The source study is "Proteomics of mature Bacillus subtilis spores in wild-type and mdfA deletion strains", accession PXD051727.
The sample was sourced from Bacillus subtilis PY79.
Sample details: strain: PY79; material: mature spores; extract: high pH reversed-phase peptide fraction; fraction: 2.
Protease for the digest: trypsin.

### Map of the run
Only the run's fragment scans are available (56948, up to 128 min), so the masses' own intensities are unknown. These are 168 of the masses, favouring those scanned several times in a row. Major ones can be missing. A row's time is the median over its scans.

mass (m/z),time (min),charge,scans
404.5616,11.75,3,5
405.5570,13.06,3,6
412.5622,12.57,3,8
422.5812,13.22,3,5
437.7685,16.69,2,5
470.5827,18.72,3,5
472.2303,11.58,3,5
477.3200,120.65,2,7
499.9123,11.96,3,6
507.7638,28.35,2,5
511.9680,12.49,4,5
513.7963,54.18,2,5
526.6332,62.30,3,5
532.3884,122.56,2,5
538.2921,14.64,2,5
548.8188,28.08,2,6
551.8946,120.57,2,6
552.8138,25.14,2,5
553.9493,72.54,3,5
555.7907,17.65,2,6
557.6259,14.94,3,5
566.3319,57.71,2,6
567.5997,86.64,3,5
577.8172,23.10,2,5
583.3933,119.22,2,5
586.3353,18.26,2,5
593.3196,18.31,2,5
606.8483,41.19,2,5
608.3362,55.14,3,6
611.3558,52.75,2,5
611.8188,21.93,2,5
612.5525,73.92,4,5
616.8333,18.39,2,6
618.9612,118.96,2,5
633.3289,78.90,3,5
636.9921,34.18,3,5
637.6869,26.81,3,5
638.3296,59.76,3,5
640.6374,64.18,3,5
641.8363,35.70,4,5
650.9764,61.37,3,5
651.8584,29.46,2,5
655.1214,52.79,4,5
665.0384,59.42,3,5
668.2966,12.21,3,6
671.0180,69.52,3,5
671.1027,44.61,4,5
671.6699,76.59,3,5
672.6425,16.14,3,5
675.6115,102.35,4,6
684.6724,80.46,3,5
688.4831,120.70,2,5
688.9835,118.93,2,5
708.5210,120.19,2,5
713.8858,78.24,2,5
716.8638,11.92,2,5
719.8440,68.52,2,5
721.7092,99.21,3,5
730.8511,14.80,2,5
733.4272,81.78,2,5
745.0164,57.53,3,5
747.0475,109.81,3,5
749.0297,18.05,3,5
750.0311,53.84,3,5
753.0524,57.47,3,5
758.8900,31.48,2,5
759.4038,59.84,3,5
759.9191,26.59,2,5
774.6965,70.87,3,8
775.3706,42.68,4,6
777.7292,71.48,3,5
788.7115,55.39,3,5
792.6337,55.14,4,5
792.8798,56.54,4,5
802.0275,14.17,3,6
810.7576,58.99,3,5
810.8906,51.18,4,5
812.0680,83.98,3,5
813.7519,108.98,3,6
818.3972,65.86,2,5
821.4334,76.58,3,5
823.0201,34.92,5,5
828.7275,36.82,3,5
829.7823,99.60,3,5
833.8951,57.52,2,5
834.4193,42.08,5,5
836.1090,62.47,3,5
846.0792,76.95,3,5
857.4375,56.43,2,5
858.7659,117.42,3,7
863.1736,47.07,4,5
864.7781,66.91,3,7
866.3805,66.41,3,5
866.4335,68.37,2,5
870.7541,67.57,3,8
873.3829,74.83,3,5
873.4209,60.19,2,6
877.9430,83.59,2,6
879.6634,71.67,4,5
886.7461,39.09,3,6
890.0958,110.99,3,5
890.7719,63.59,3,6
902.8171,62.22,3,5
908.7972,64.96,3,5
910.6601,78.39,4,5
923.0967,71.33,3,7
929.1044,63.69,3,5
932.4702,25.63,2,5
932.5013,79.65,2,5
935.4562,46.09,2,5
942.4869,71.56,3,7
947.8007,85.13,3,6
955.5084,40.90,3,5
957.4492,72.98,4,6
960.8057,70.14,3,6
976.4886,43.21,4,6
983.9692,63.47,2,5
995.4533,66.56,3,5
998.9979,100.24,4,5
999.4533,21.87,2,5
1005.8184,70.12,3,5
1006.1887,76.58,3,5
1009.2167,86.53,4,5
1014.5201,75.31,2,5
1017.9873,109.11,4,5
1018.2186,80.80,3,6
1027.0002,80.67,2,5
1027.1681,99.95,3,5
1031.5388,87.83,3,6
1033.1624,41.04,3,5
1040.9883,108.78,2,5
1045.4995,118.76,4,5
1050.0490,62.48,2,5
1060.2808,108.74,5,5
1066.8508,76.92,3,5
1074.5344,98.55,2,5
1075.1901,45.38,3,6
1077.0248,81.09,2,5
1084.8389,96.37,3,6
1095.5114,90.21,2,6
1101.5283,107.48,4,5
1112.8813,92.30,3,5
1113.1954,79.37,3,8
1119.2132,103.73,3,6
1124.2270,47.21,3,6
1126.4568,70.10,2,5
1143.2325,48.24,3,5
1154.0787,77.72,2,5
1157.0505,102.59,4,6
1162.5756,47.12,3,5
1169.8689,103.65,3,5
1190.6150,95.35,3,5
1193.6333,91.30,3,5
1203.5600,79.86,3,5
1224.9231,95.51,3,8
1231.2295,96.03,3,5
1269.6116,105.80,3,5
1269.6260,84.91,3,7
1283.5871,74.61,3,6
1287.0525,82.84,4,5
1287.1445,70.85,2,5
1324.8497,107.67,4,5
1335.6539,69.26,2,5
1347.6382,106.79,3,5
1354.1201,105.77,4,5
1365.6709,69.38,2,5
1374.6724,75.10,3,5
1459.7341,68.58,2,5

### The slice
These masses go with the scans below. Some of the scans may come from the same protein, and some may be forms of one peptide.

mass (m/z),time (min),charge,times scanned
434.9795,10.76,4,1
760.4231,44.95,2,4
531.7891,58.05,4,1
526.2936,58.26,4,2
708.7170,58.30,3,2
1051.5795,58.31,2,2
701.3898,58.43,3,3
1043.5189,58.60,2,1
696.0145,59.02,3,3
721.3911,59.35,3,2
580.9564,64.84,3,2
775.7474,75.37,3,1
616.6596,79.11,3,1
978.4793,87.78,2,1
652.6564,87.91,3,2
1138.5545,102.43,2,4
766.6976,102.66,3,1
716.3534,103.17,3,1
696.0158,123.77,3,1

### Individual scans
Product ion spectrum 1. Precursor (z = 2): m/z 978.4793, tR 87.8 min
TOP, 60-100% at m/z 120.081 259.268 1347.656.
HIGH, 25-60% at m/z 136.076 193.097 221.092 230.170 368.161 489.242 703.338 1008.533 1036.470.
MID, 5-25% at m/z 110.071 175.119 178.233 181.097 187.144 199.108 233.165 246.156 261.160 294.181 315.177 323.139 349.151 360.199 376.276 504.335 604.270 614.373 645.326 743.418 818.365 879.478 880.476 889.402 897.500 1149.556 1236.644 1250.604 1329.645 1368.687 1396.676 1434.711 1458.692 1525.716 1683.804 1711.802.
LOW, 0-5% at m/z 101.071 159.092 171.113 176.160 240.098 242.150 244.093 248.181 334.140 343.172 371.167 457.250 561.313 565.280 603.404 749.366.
Fragment annotation:
ion	m/z
y1	175.119
y2	246.156
y3	360.199
y4	489.242
y5	604.270
y6	703.338
y7	818.365
y8	889.402
y9	1036.470
y10	1149.556
y11	1250.604
y12	1347.656
b2	221.092
b3	368.161
y3-17	343.172
y12-18	1329.645
y13-17	1458.692
a2	193.097
PT-28 internal	171.113
PT-18 internal	181.097
PT internal	199.108
FI-28 internal	233.165
IQ internal	242.150
EN internal	244.093
FI internal	261.160
FAD internal	334.140
PTIFAD internal	645.326
Imm-Q	101.071
Imm-F	120.081
Imm-Y	136.076
Best candidate: GYFIQPTIFADVDENAR
Match confidence: almost certain
Source protein: 1-pyrroline-5-carboxylate dehydrogenase (rocA, P39634)

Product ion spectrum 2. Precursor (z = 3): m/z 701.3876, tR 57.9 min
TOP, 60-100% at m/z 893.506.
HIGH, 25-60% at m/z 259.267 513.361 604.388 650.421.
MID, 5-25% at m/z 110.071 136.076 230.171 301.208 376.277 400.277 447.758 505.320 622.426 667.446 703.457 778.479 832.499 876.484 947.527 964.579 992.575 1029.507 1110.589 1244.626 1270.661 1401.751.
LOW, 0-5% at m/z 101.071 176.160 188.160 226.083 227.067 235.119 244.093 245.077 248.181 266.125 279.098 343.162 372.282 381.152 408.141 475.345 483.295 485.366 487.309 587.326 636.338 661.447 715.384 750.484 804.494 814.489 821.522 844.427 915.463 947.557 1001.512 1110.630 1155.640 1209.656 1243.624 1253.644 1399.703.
Fragment annotation:
ion	m/z
y1	376.277
y2	505.320
y3	604.388
y4	703.457
y5	832.499
y6	947.527
y7	1110.589
y8	1209.656
b1	301.208
b2	400.277
b3	513.361
b4	650.421
b5	778.479
b6	893.506
b7	992.575
b8	1155.640
b9	1270.661
b10	1399.703
y2-18	487.309
y5-18	814.489
b6-17	876.484
b9-17	1253.644
a2	372.282
a3	485.366
a4	622.426
a5	750.484
a7	964.579
DE-18 internal	227.067
QD internal	244.093
DE internal	245.077
HQ internal	266.125
YD internal	279.098
QDV internal	343.162
HQD internal	381.152
YDE internal	408.141
Imm-Q	101.071
Imm-H	110.071
Imm-Y	136.076
whole tag	230.171
Best candidate: [+229.1629]-AVIHQDVYDEVVEK[+229.1629]
Match confidence: almost certain
Source protein: 1-pyrroline-5-carboxylate dehydrogenase (rocA, P39634)

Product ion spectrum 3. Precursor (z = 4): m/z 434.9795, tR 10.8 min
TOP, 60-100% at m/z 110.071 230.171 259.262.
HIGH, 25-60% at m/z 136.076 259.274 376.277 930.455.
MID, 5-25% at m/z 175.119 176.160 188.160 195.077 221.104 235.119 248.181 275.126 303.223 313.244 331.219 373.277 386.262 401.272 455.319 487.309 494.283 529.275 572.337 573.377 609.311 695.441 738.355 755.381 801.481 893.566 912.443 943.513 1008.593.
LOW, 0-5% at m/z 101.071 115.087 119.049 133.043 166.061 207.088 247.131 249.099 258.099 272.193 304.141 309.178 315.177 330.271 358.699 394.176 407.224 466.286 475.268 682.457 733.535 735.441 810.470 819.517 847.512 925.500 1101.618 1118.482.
Fragment annotation:
ion	m/z
y1	175.119
y4	529.275
b3	572.337
b5^2+	358.699
b7	943.513
b7-18	925.500
Imm-Q	101.071
Imm-H	110.071
whole tag	230.171
Best candidate: [+229.1629]-RADGSINQHPQER
Match confidence: almost certain
Source protein: Small, acid-soluble spore protein K (sspK, Q7WY75)

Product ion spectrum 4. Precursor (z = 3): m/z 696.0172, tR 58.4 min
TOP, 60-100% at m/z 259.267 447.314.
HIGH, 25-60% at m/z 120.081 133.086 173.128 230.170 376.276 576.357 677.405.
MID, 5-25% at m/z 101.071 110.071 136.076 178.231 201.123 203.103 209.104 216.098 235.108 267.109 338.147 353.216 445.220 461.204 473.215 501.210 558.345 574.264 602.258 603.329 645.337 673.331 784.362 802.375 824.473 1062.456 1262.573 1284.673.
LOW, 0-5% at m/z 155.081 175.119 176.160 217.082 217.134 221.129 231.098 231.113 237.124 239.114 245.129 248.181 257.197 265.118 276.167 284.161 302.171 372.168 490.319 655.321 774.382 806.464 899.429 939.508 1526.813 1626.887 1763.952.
Fragment annotation:
ion	m/z
y1	376.276
y2	447.314
y3	576.357
y4	677.405
y5	824.473
y6	939.508
y9	1284.673
b2	201.123
b3	302.171
b6	673.331
b7	802.375
b8	899.429
b11	1262.573
y3-18	558.345
y5-18	806.464
b3-18	284.161
b6-18	655.321
b7-18	784.362
a2	173.128
a6	645.337
a7	774.382
TE-28 internal	203.103
AH internal	209.104
TD internal	217.082
PF-28 internal	217.134
TE internal	231.098
YA internal	235.108
TY-28 internal	237.124
HE-28 internal	239.114
PF internal	245.129
TY internal	265.118
HE internal	267.109
AHE internal	338.147
YAH internal	372.168
PFTD internal	461.204
TYAH internal	473.215
YAHE internal	501.210
Imm-H	110.071
Imm-F	120.081
Imm-Y	136.076
whole tag	230.170
Best candidate: TVTYAHEPFTDFTEAK[+229.1629]
Match confidence: almost certain
Source protein: 1-pyrroline-5-carboxylate dehydrogenase (rocA, P39634)

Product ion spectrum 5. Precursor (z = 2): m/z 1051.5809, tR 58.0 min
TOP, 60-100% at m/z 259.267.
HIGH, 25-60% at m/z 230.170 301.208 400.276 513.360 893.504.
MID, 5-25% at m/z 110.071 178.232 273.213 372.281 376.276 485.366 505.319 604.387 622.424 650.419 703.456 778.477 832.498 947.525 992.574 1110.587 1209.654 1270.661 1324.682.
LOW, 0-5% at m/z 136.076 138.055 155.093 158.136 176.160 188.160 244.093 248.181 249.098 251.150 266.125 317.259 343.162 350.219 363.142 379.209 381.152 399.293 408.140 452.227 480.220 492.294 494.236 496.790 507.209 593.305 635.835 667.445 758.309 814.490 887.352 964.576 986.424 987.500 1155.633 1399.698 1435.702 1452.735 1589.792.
Same neutral mass as scan 2, in a different charge state and at about the same time. The peaks in common include scan 2's y1, y2, y3, y4, y5, y6, y7 and y8.
Fragment annotation:
ion	m/z
y1	376.276
y2	505.319
y3	604.387
y4	703.456
y5	832.498
y6	947.525
y7	1110.587
y8	1209.654
y9	1324.682
y10	1452.735
y11	1589.792
b1	301.208
b2	400.276
b3	513.360
b4	650.419
b5	778.477
b6	893.504
b7	992.574
b7^2+	496.790
b8	1155.633
b9	1270.661
b9^2+	635.835
b10	1399.698
y5-18	814.490
a1	273.213
a2	372.281
a3	485.366
a4	622.424
a7	964.576
QD internal	244.093
IH internal	251.150
HQ internal	266.125
QDV internal	343.162
VIH internal	350.219
IHQ internal	379.209
HQD internal	381.152
YDE internal	408.140
HQDV internal	480.220
IHQD internal	494.236
VYDE internal	507.209
Imm-H	110.071
Imm-Y	136.076
whole tag	230.170
Best candidate: [+229.1629]-AVIHQDVYDEVVEK[+229.1629]
Match confidence: almost certain
Source protein: 1-pyrroline-5-carboxylate dehydrogenase (rocA, P39634)

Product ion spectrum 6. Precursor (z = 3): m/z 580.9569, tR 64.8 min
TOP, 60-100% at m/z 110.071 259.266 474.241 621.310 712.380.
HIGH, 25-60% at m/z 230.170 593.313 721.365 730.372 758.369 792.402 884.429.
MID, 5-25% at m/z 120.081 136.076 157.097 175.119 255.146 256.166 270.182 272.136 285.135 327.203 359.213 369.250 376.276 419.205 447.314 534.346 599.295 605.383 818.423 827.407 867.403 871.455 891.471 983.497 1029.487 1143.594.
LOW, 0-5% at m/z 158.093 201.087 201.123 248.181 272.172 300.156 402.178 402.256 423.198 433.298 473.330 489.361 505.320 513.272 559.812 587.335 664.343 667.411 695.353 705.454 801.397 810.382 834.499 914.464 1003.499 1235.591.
Fragment annotation:
ion	m/z
y1	175.119
y4	599.295
y5	712.380
y6	827.407
y7	884.429
y8	983.497
b1	359.213
b2	474.241
b3	621.310
b4	758.369
b6	914.464
b7	1029.487
y1-17	158.093
y2-17	272.136
y3-17	419.205
y5-17	695.353
y6-17	810.382
y7-17	867.403
a3	593.313
a4	730.372
VG internal	157.097
FH internal	285.135
Imm-H	110.071
Imm-F	120.081
Imm-Y	136.076
whole tag	230.170
Best candidate: [+229.1629]-EDFHVGN[+0.9840]LYFNR
Match confidence: almost certain
Source protein: 1-pyrroline-5-carboxylate dehydrogenase (rocA, P39634)

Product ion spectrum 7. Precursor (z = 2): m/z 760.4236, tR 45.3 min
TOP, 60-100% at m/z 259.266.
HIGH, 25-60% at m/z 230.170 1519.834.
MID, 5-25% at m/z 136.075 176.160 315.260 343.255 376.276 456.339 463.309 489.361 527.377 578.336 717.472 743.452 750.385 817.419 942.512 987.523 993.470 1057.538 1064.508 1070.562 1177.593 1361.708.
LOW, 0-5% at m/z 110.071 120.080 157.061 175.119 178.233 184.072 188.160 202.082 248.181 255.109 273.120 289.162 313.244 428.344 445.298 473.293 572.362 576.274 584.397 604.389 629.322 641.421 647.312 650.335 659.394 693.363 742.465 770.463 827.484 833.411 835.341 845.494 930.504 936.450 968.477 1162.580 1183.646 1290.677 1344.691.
Fragment annotation:
ion	m/z
y1	376.276
y2	463.309
y3	578.336
y4	693.363
y5	750.385
y7	936.450
y8	993.470
y9	1064.508
y10	1177.593
b1	343.255
b2	456.339
b3	527.377
b4	584.397
b5	641.421
b6	770.463
b7	827.484
b8	942.512
b9	1057.538
y2-18	445.298
a1	315.260
a2	428.344
a6	742.465
precursor	1519.834
whole tag	230.170
Best candidate: [+229.1629]-LLAGGEGDDSK[+229.1629]
Match confidence: almost certain
Source protein: 1-pyrroline-5-carboxylate dehydrogenase (rocA, P39634)

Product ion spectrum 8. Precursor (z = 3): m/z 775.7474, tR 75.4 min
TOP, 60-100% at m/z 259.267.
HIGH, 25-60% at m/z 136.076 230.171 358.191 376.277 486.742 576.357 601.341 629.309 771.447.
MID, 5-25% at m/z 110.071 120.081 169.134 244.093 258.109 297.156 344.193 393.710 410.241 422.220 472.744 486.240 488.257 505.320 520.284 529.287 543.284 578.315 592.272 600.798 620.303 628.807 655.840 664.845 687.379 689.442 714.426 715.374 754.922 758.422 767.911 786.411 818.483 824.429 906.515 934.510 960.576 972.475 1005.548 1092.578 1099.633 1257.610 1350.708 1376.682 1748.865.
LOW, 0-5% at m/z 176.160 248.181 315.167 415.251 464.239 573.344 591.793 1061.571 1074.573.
Fragment annotation:
ion	m/z
y1	376.277
y2	505.320
y3	576.357
y4	689.442
y5	818.483
y7	1061.571
b2	488.257
b3	601.341
b4	714.426
b5	771.447
b6	934.510
b7	1005.548
b8	1092.578
b8-18	1074.573
a3	573.344
a6	906.515
Imm-Y	136.076
whole tag	230.171
Best candidate: [+229.1629]-EEIIGYASTADQELAEK[+229.1629]
Match confidence: almost certain
Source protein: 1-pyrroline-5-carboxylate dehydrogenase (rocA, P39634)

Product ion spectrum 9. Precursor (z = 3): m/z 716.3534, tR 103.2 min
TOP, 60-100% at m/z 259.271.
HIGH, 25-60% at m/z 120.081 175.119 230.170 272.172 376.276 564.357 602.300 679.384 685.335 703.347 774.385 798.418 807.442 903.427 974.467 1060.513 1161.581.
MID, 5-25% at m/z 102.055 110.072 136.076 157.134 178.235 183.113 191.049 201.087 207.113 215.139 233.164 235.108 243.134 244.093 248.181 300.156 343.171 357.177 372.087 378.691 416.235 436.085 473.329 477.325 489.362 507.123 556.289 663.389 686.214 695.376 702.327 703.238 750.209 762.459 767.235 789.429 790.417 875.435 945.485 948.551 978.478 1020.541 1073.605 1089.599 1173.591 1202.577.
Fragment annotation:
ion	m/z
y1	175.119
y4	556.289
y5	685.335
y5^2+	343.171
y6	798.418
y7	945.485
y8	1060.513
y9	1173.591
b2	416.235
b4	602.300
b5	703.347
b6	774.385
b7	903.427
b8	974.467
b10	1202.577
a7	875.435
AID internal	300.156
Imm-E	102.055
Imm-F	120.081
Imm-Y	136.076
whole tag	230.170
Best candidate: [+229.1629]-ADADTAEAIDFLEFYAR
Match confidence: almost certain
Source protein: 1-pyrroline-5-carboxylate dehydrogenase (rocA, P39634)

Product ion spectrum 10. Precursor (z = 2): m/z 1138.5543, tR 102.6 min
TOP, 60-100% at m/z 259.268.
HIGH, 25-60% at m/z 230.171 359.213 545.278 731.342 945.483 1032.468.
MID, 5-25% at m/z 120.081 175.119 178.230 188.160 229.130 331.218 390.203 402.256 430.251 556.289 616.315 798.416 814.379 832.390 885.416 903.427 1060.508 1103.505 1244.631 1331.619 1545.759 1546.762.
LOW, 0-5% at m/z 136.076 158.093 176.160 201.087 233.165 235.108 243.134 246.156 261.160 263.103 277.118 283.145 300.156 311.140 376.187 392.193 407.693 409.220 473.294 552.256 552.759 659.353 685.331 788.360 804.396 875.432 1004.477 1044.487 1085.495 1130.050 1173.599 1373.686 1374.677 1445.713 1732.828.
Relative to scan 9, the neutral mass is about 129.06 Da heavier. The peaks in common include scan 9's y1, y4, y5, y6, y7, y8 and y9. Moved by the same mass: scan 9's b2 to 545.278 (b3 here), b4 to 731.342 (b5 here), b5 to 832.390 (b6 here), b6 to 903.427 (b7 here), b7 to 1032.468 (b8 here).
Fragment annotation:
ion	m/z
y1	175.119
y2	246.156
y3	409.220
y4	556.289
y5	685.331
y6	798.416
y7	945.483
y8	1060.508
y9	1173.599
y10	1244.631
y11	1373.686
y13	1545.759
b1	359.213
b2	430.251
b3	545.278
b4	616.315
b5	731.342
b6	832.390
b7	903.427
b8	1032.468
b9	1103.505
b11	1331.619
y1-17	158.093
y2-17	229.130
y3-17	392.193
b6-18	814.379
b7-18	885.416
b9-18	1085.495
a1	331.218
a2	402.256
a6	804.396
a7	875.432
a8	1004.477
AE internal	201.087
FL-28 internal	233.165
YA internal	235.108
LE internal	243.134
FL internal	261.160
DF internal	263.103
EF internal	277.118
FY-28 internal	283.145
AID internal	300.156
FY internal	311.140
IDF internal	376.187
FLE internal	390.203
Imm-F	120.081
Imm-Y	136.076
whole tag	230.171
y13 iso1	1546.762
Best candidate: [+229.1629]-EADADTAEAIDFLEFYAR
Match confidence: almost certain
Source protein: 1-pyrroline-5-carboxylate dehydrogenase (rocA, P39634)

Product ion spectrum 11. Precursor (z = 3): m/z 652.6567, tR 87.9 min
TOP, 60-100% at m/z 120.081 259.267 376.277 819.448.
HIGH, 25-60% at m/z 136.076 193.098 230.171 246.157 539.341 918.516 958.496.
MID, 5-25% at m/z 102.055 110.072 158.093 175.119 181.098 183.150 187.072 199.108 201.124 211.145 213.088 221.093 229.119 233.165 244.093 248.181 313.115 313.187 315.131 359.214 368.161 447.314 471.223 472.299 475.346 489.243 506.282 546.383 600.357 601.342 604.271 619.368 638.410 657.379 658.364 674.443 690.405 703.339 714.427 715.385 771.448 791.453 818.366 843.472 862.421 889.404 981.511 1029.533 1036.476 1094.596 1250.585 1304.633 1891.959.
Same neutral mass as scan 1, in a different charge state and at about the same time. Shared peaks include that scan's y1, y2, y4, y5, y6, y7, y8 and y9.
Fragment annotation:
ion	m/z
y1	175.119
y2	246.157
y4	489.243
y5	604.271
y6	703.339
y7	818.366
y8	889.404
y9	1036.476
b2	221.093
b3	368.161
y1-17	158.093
a2	193.098
ENA internal	315.131
Imm-E	102.055
Imm-F	120.081
Imm-Y	136.076
Best candidate: GYFIQPTIFADVDENAR
Match confidence: almost certain
Source protein: 1-pyrroline-5-carboxylate dehydrogenase (rocA, P39634)

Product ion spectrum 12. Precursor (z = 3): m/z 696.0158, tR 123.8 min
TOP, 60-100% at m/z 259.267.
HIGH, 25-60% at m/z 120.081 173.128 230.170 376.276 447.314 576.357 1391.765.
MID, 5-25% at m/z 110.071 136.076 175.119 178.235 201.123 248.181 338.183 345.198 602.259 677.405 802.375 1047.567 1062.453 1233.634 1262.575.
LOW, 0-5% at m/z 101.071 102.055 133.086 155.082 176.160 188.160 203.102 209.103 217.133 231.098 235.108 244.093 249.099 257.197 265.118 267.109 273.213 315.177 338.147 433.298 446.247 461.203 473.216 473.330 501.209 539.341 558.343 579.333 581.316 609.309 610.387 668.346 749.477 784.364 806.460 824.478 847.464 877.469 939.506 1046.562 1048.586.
The same precursor as scan 4, but 65 min later. Recurring here: scan 4's b7, b11, y1, y2, y3, y4, y5 and y6.
Fragment annotation:
ion	m/z
y1	376.276
y2	447.314
y3	576.357
y4	677.405
y5	824.478
y6	939.506
b2	201.123
b7	802.375
b11	1262.575
y3-18	558.343
y5-18	806.460
b7-18	784.364
a2	173.128
TE-28 internal	203.102
AH internal	209.103
TE internal	231.098
YA internal	235.108
HE-18 internal	249.099
TY internal	265.118
HE internal	267.109
AHE internal	338.147
PFTD internal	461.203
TYAH internal	473.216
YAHE internal	501.209
Imm-E	102.055
Imm-H	110.071
Imm-F	120.081
Imm-Y	136.076
whole tag	230.170
Best candidate: TVTYAHEPFTDFTEAK[+229.1629]
Match confidence: almost certain
Source protein: 1-pyrroline-5-carboxylate dehydrogenase (rocA, P39634)

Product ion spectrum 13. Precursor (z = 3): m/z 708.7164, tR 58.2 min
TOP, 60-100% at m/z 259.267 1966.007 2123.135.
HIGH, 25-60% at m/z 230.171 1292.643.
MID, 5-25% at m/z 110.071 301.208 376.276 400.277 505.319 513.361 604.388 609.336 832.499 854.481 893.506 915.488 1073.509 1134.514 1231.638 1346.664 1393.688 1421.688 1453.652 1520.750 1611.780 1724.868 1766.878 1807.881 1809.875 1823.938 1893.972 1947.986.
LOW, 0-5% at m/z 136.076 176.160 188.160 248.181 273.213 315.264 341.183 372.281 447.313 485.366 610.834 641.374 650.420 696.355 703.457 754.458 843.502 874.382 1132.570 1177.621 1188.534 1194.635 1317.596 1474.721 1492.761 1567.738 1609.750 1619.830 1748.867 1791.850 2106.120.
Compared with scan 5, the neutral mass is about 21.98 Da heavier. Shared peaks include scan 5's b3, b4, b6, y1, y2, y3, y4 and y5. Shifted by that mass: scan 5's b9 to 1292.643, b10 to 1421.688, y7 to 1132.570, y8 to 1231.638, y9 to 1346.664.
Fragment annotation:
ion	m/z
y1	376.276
y2	505.319
y3	604.388
y4	703.457
y5	832.499
y7	1132.570
y8	1231.638
y9	1346.664
y10	1474.721
y11	1611.780
y12	1724.868
y13	1823.938
b1	301.208
b2	400.277
b3	513.361
b4	650.420
b6	893.506
b9	1292.643
b10	1421.688
b11	1520.750
b12	1619.830
b13	1748.867
a1	273.213
a2	372.281
a3	485.366
a10	1393.688
a11	1492.761
Imm-H	110.071
Imm-Y	136.076
whole tag	230.171
Best candidate: [+229.1629]-AVIHQDVYDEVVEK[+229.1629], carrying a sodium ion in place of a proton (+21.982 Da) at an undetermined site
Match confidence: highly likely
Source protein: 1-pyrroline-5-carboxylate dehydrogenase (rocA, P39634)

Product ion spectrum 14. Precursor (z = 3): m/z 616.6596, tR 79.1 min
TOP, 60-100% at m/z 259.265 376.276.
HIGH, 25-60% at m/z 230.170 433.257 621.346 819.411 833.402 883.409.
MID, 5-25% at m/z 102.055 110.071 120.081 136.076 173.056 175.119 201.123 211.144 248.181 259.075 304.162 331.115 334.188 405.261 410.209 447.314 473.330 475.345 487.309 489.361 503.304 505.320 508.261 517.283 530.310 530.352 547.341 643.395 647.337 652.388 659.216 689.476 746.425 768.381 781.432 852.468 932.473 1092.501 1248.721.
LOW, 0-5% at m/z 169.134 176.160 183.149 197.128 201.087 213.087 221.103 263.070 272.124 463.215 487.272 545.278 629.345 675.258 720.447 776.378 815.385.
Fragment annotation:
ion	m/z
y1	376.276
y2	505.320
y3	652.388
y4	781.432
y5	852.468
b2	508.261
b3	621.346
b4	768.381
b5	883.409
y2-18	487.309
b5-64	819.411
Imm-E	102.055
Imm-F	120.081
Imm-Y	136.076
whole tag	230.170
Best candidate: [+229.1629]-YDIM[+15.9949]DIAEFEK[+229.1629]
Match confidence: highly likely
Source protein: Uncharacterized protein YtbQ (ytbQ, P53560)

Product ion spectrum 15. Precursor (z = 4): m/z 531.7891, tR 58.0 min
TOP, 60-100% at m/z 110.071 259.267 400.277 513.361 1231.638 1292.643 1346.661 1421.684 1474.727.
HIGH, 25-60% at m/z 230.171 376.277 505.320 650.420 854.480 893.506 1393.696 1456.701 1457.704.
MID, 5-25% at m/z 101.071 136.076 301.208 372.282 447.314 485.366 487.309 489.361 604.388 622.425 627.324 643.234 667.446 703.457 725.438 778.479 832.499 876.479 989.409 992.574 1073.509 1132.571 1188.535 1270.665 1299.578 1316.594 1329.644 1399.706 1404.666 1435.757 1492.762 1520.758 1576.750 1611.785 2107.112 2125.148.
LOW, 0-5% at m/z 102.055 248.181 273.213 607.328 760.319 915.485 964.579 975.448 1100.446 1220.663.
Same neutral mass as scan 13, at another charge and at about the same time. Recurring here: scan 13's y3, y4, y5, y7, y8, y9, y10 and y11.
Fragment annotation:
ion	m/z
y1	376.277
y2	505.320
y3	604.388
y4	703.457
y5	832.499
y7	1132.571
y8	1231.638
y9	1346.661
y10	1474.727
y11	1611.785
b1	301.208
b2	400.277
b3	513.361
b4	650.420
b5	778.479
b6	893.506
b7	992.574
b9	1292.643
b10	1421.684
b11	1520.758
y2-18	487.309
y9-17	1329.644
y10-17	1457.704
b6-17	876.479
b10-17	1404.666
a1	273.213
a2	372.282
a3	485.366
a4	622.425
a7	964.579
a10	1393.696
a11	1492.762
Imm-Q	101.071
Imm-E	102.055
Imm-H	110.071
Imm-Y	136.076
whole tag	230.171
Best candidate: [+229.1629]-AVIHQDVYDEVVEK[+229.1629] and a sodium ion in place of a proton (+21.982 Da), position not fixed by the fragments
Match confidence: highly likely
Source protein: 1-pyrroline-5-carboxylate dehydrogenase (rocA, P39634)

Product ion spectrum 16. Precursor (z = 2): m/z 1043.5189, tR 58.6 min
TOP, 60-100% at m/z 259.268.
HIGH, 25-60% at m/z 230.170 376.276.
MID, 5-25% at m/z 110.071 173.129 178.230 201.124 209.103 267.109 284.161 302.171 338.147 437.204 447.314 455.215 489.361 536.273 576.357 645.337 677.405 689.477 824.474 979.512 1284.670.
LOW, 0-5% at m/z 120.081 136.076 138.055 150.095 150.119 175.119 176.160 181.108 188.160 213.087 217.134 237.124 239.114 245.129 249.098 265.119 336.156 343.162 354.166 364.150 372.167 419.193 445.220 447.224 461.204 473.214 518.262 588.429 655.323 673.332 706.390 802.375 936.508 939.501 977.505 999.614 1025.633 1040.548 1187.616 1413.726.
The same neutral mass as scan 12, at another charge, but 65 min earlier. Shared peaks include scan 12's b2, b7, y1, y2, y3, y4, y5 and y6.
Fragment annotation:
ion	m/z
y1	376.276
y2	447.314
y3	576.357
y4	677.405
y5	824.474
y6	939.501
y7	1040.548
y8	1187.616
y9	1284.670
b2	201.124
b3	302.171
b5	536.273
b6	673.332
b7	802.375
b3-18	284.161
b4-18	447.224
b5-18	518.262
b6-18	655.323
a2	173.129
a6	645.337
TYA internal	336.156
AHE internal	338.147
FTD internal	364.150
YAH internal	372.167
PFTD internal	461.204
TYAH internal	473.214
Imm-H	110.071
Imm-F	120.081
Imm-Y	136.076
whole tag	230.170
Best candidate: TVTYAHEPFTDFTEAK[+229.1629]
Match confidence: almost certain
Source protein: 1-pyrroline-5-carboxylate dehydrogenase (rocA, P39634)

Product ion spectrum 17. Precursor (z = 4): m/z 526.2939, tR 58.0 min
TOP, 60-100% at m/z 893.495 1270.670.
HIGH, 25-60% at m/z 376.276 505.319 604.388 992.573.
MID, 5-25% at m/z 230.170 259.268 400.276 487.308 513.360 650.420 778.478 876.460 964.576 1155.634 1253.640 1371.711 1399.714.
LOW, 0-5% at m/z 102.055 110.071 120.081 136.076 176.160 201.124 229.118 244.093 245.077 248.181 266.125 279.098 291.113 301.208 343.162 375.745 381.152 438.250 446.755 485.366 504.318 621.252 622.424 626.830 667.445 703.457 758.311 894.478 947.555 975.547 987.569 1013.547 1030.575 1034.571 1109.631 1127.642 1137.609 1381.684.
Same neutral mass as scan 5, at another charge and at about the same time. The peaks in common include scan 5's b7, b8, b9, b10, y1, y2, y3 and y4.
Fragment annotation:
ion	m/z
y1	376.276
y2	505.319
y3	604.388
y4	703.457
b1	301.208
b2	400.276
b3	513.360
b4	650.420
b5	778.478
b7	992.573
b8	1155.634
b9	1270.670
b10	1399.714
y2-18	487.308
b6-18^2+	438.250
b7-17	975.547
b9-17	1253.640
b9-18^2+	626.830
b10-18	1381.684
a3	485.366
a4	622.424
a7	964.576
a8	1127.642
a10	1371.711
EV-28 internal	201.124
EV internal	229.118
QD internal	244.093
DE internal	245.077
HQ internal	266.125
YD internal	279.098
QDV internal	343.162
HQD internal	381.152
Imm-E	102.055
Imm-H	110.071
Imm-Y	136.076
whole tag	230.170
Best candidate: [+229.1629]-AVIHQDVYDEVVEK[+229.1629]
Match confidence: almost certain
Source protein: 1-pyrroline-5-carboxylate dehydrogenase (rocA, P39634)

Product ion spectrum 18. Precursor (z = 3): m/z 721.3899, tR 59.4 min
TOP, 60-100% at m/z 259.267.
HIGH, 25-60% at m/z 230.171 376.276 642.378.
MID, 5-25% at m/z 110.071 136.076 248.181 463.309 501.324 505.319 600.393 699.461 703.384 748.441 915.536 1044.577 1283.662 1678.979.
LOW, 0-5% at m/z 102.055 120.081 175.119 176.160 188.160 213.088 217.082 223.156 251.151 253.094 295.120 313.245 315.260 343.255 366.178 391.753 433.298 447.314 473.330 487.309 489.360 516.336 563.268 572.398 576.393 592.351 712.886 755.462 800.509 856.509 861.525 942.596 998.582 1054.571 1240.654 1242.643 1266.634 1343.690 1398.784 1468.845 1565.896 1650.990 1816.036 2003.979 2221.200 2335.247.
Fragment annotation:
ion	m/z
y1	376.276
y2	505.319
y3	642.378
y4	755.462
y5	856.509
b1	343.255
b3	501.324
b4	600.393
b5	699.461
b6	800.509
b7	915.536
b8	1044.577
y2-18	487.309
y7-64	1054.571
b10-64	1242.643
b11-64	1343.690
a1	315.260
a3	473.330
a4	572.398
Imm-E	102.055
Imm-H	110.071
whole tag	230.171
Best candidate: [+229.1629]-IGTVVTDEM[+15.9949]DTLHEK[+229.1629]
Match confidence: highly likely
Source protein: Uncharacterized protein YtbQ (ytbQ, P53560)

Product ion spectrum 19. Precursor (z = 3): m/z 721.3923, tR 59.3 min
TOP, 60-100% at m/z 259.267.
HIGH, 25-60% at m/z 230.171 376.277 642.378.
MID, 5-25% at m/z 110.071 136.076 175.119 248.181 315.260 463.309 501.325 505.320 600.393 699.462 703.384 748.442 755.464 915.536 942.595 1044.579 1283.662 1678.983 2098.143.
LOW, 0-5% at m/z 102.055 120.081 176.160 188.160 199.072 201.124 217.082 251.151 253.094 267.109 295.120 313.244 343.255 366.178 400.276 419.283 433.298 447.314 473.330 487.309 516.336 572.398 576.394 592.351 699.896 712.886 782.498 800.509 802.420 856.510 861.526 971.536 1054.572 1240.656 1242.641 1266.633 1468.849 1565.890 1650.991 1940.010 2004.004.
Same precursor as scan 18 and at about the same time. Recurring here: scan 18's b6, b7, b8, y1, y2, y3, y4 and y5.
Fragment annotation:
ion	m/z
y1	376.277
y2	505.320
y3	642.378
y4	755.464
y5	856.510
y6	971.536
b1	343.255
b2	400.276
b3	501.325
b4	600.393
b5	699.462
b6	800.509
b7	915.536
b8	1044.579
y2-18	487.309
y7-64	1054.572
b6-18	782.498
b10-64	1242.641
a1	315.260
a3	473.330
a4	572.398
Imm-E	102.055
Imm-H	110.071
whole tag	230.171
Best candidate: [+229.1629]-IGTVVTDEM[+15.9949]DTLHEK[+229.1629]
Match confidence: highly likely
Source protein: Uncharacterized protein YtbQ (ytbQ, P53560)

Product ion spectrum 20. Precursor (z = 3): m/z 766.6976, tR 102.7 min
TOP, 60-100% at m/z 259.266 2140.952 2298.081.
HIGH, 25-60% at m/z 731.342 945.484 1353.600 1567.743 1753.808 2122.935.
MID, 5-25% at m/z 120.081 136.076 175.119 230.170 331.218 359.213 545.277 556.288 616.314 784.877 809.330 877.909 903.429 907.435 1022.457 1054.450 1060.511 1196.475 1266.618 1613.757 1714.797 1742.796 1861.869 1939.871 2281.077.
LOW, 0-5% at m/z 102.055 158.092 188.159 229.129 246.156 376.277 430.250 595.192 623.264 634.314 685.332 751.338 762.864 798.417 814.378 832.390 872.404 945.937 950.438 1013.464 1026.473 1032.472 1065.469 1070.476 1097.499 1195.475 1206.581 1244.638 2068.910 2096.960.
Relative to scan 10, the neutral mass is about 21.98 Da heavier. The peaks in common include scan 10's y1, y2, y4, y5, y6, y7, y8 and y10. Moved by the same mass: that scan's b8 to 1054.450, b11 to 1353.600, y13 to 1567.743.
Fragment annotation:
ion	m/z
y1	175.119
y2	246.156
y4	556.288
y5	685.332
y6	798.417
y7	945.484
y8	1060.511
y10	1244.638
y13	1567.743
y15	1753.808
y17	1939.871
b1	359.213
b2	430.250
b3	545.277
b4	616.314
b5	731.342
b6	832.390
b7	903.429
b8	1054.450
b11	1353.600
b13	1613.757
b14	1742.796
y1-17	158.092
y2-17	229.129
b6-18	814.378
a1	331.218
a14	1714.797
precursor	2298.081
Imm-E	102.055
Imm-F	120.081
Imm-Y	136.076
whole tag	230.170
Best candidate: [+229.1629]-EADADTAEAIDFLEFYAR with a sodium ion in place of a proton (+21.982 Da); the site is not settled
Match confidence: highly likely
Source protein: 1-pyrroline-5-carboxylate dehydrogenase (rocA, P39634)

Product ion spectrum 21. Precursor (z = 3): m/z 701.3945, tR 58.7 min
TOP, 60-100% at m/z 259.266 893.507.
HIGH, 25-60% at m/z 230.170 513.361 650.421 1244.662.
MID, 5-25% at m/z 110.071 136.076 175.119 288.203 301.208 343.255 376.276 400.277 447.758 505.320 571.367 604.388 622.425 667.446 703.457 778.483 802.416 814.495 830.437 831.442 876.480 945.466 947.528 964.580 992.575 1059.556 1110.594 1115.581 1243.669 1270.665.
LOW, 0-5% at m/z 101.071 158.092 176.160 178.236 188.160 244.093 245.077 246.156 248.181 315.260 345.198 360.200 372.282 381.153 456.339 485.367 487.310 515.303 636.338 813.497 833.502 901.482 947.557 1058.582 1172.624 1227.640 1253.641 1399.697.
The same neutral mass as scan 5, at another charge. The peaks in common include scan 5's b9, b10, y1, y2, y3, y4, y6 and y7.
Fragment annotation:
ion	m/z
y1	376.276
y2	505.320
y3	604.388
y4	703.457
y6	947.528
y7	1110.594
y13^2+	901.482
b1	301.208
b2	400.277
b3	513.361
b4	650.421
b5	778.483
b6	893.507
b7	992.575
b9	1270.665
b10	1399.697
y2-18	487.310
y5-18	814.495
b6-17	876.480
b9-17	1253.641
a2	372.282
a3	485.367
a4	622.425
a7	964.580
QD internal	244.093
DE internal	245.077
HQD internal	381.153
Imm-Q	101.071
Imm-H	110.071
Imm-Y	136.076
whole tag	230.170
Best candidate: [+229.1629]-AVIHQDVYDEVVEK[+229.1629]
Match confidence: highly likely
Source protein: 1-pyrroline-5-carboxylate dehydrogenase (rocA, P39634)

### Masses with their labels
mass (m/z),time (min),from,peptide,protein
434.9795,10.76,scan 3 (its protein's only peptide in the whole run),[+229.1629]-RADGSINQHPQER,sspK (rests on one peptide)
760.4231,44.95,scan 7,[+229.1629]-LLAGGEGDDSK[+229.1629],rocA
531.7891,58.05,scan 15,[+229.1629]-AVIHQDVYDEVVEK[+229.1629] with a sodium ion in place of a proton (+21.982 Da) (unlocalised),rocA
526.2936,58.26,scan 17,[+229.1629]-AVIHQDVYDEVVEK[+229.1629],rocA
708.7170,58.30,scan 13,"[+229.1629]-AVIHQDVYDEVVEK[+229.1629] and a sodium ion in place of a proton (+21.982 Da), position not fixed by the fragments",rocA
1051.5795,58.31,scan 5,[+229.1629]-AVIHQDVYDEVVEK[+229.1629],rocA
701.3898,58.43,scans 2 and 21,[+229.1629]-AVIHQDVYDEVVEK[+229.1629],rocA
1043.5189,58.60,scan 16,TVTYAHEPFTDFTEAK[+229.1629],rocA
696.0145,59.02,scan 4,TVTYAHEPFTDFTEAK[+229.1629],rocA
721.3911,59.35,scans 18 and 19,[+229.1629]-IGTVVTDEM[+15.9949]DTLHEK[+229.1629],ytbQ
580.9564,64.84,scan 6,[+229.1629]-EDFHVGN[+0.9840]LYFNR,rocA
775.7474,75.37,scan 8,[+229.1629]-EEIIGYASTADQELAEK[+229.1629],rocA
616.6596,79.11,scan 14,[+229.1629]-YDIM[+15.9949]DIAEFEK[+229.1629],ytbQ
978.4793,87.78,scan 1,GYFIQPTIFADVDENAR,rocA
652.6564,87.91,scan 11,GYFIQPTIFADVDENAR,rocA
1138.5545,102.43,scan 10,[+229.1629]-EADADTAEAIDFLEFYAR,rocA
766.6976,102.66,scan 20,[+229.1629]-EADADTAEAIDFLEFYAR with a sodium ion in place of a proton (+21.982 Da); the site is not settled,rocA
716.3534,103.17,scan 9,[+229.1629]-ADADTAEAIDFLEFYAR,rocA
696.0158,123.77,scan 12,TVTYAHEPFTDFTEAK[+229.1629],rocA

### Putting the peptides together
- Scans 1, 2, 4, 5, 6, 7, 8, 9, 10, 11, 12, 13, 15, 16, 17, 20 and 21: 8 peptides of 1-pyrroline-5-carboxylate dehydrogenase (rocA, P39634). These scans cover residues 2-17, 61-77, 129-146, 326-339, 384-411 and 461-472 of its 515 residues.
- Scans 14, 18 and 19: 2 peptides of Uncharacterized protein YtbQ (ytbQ, P53560). These scans cover residues 73-83 and 170-184 of its 253 residues.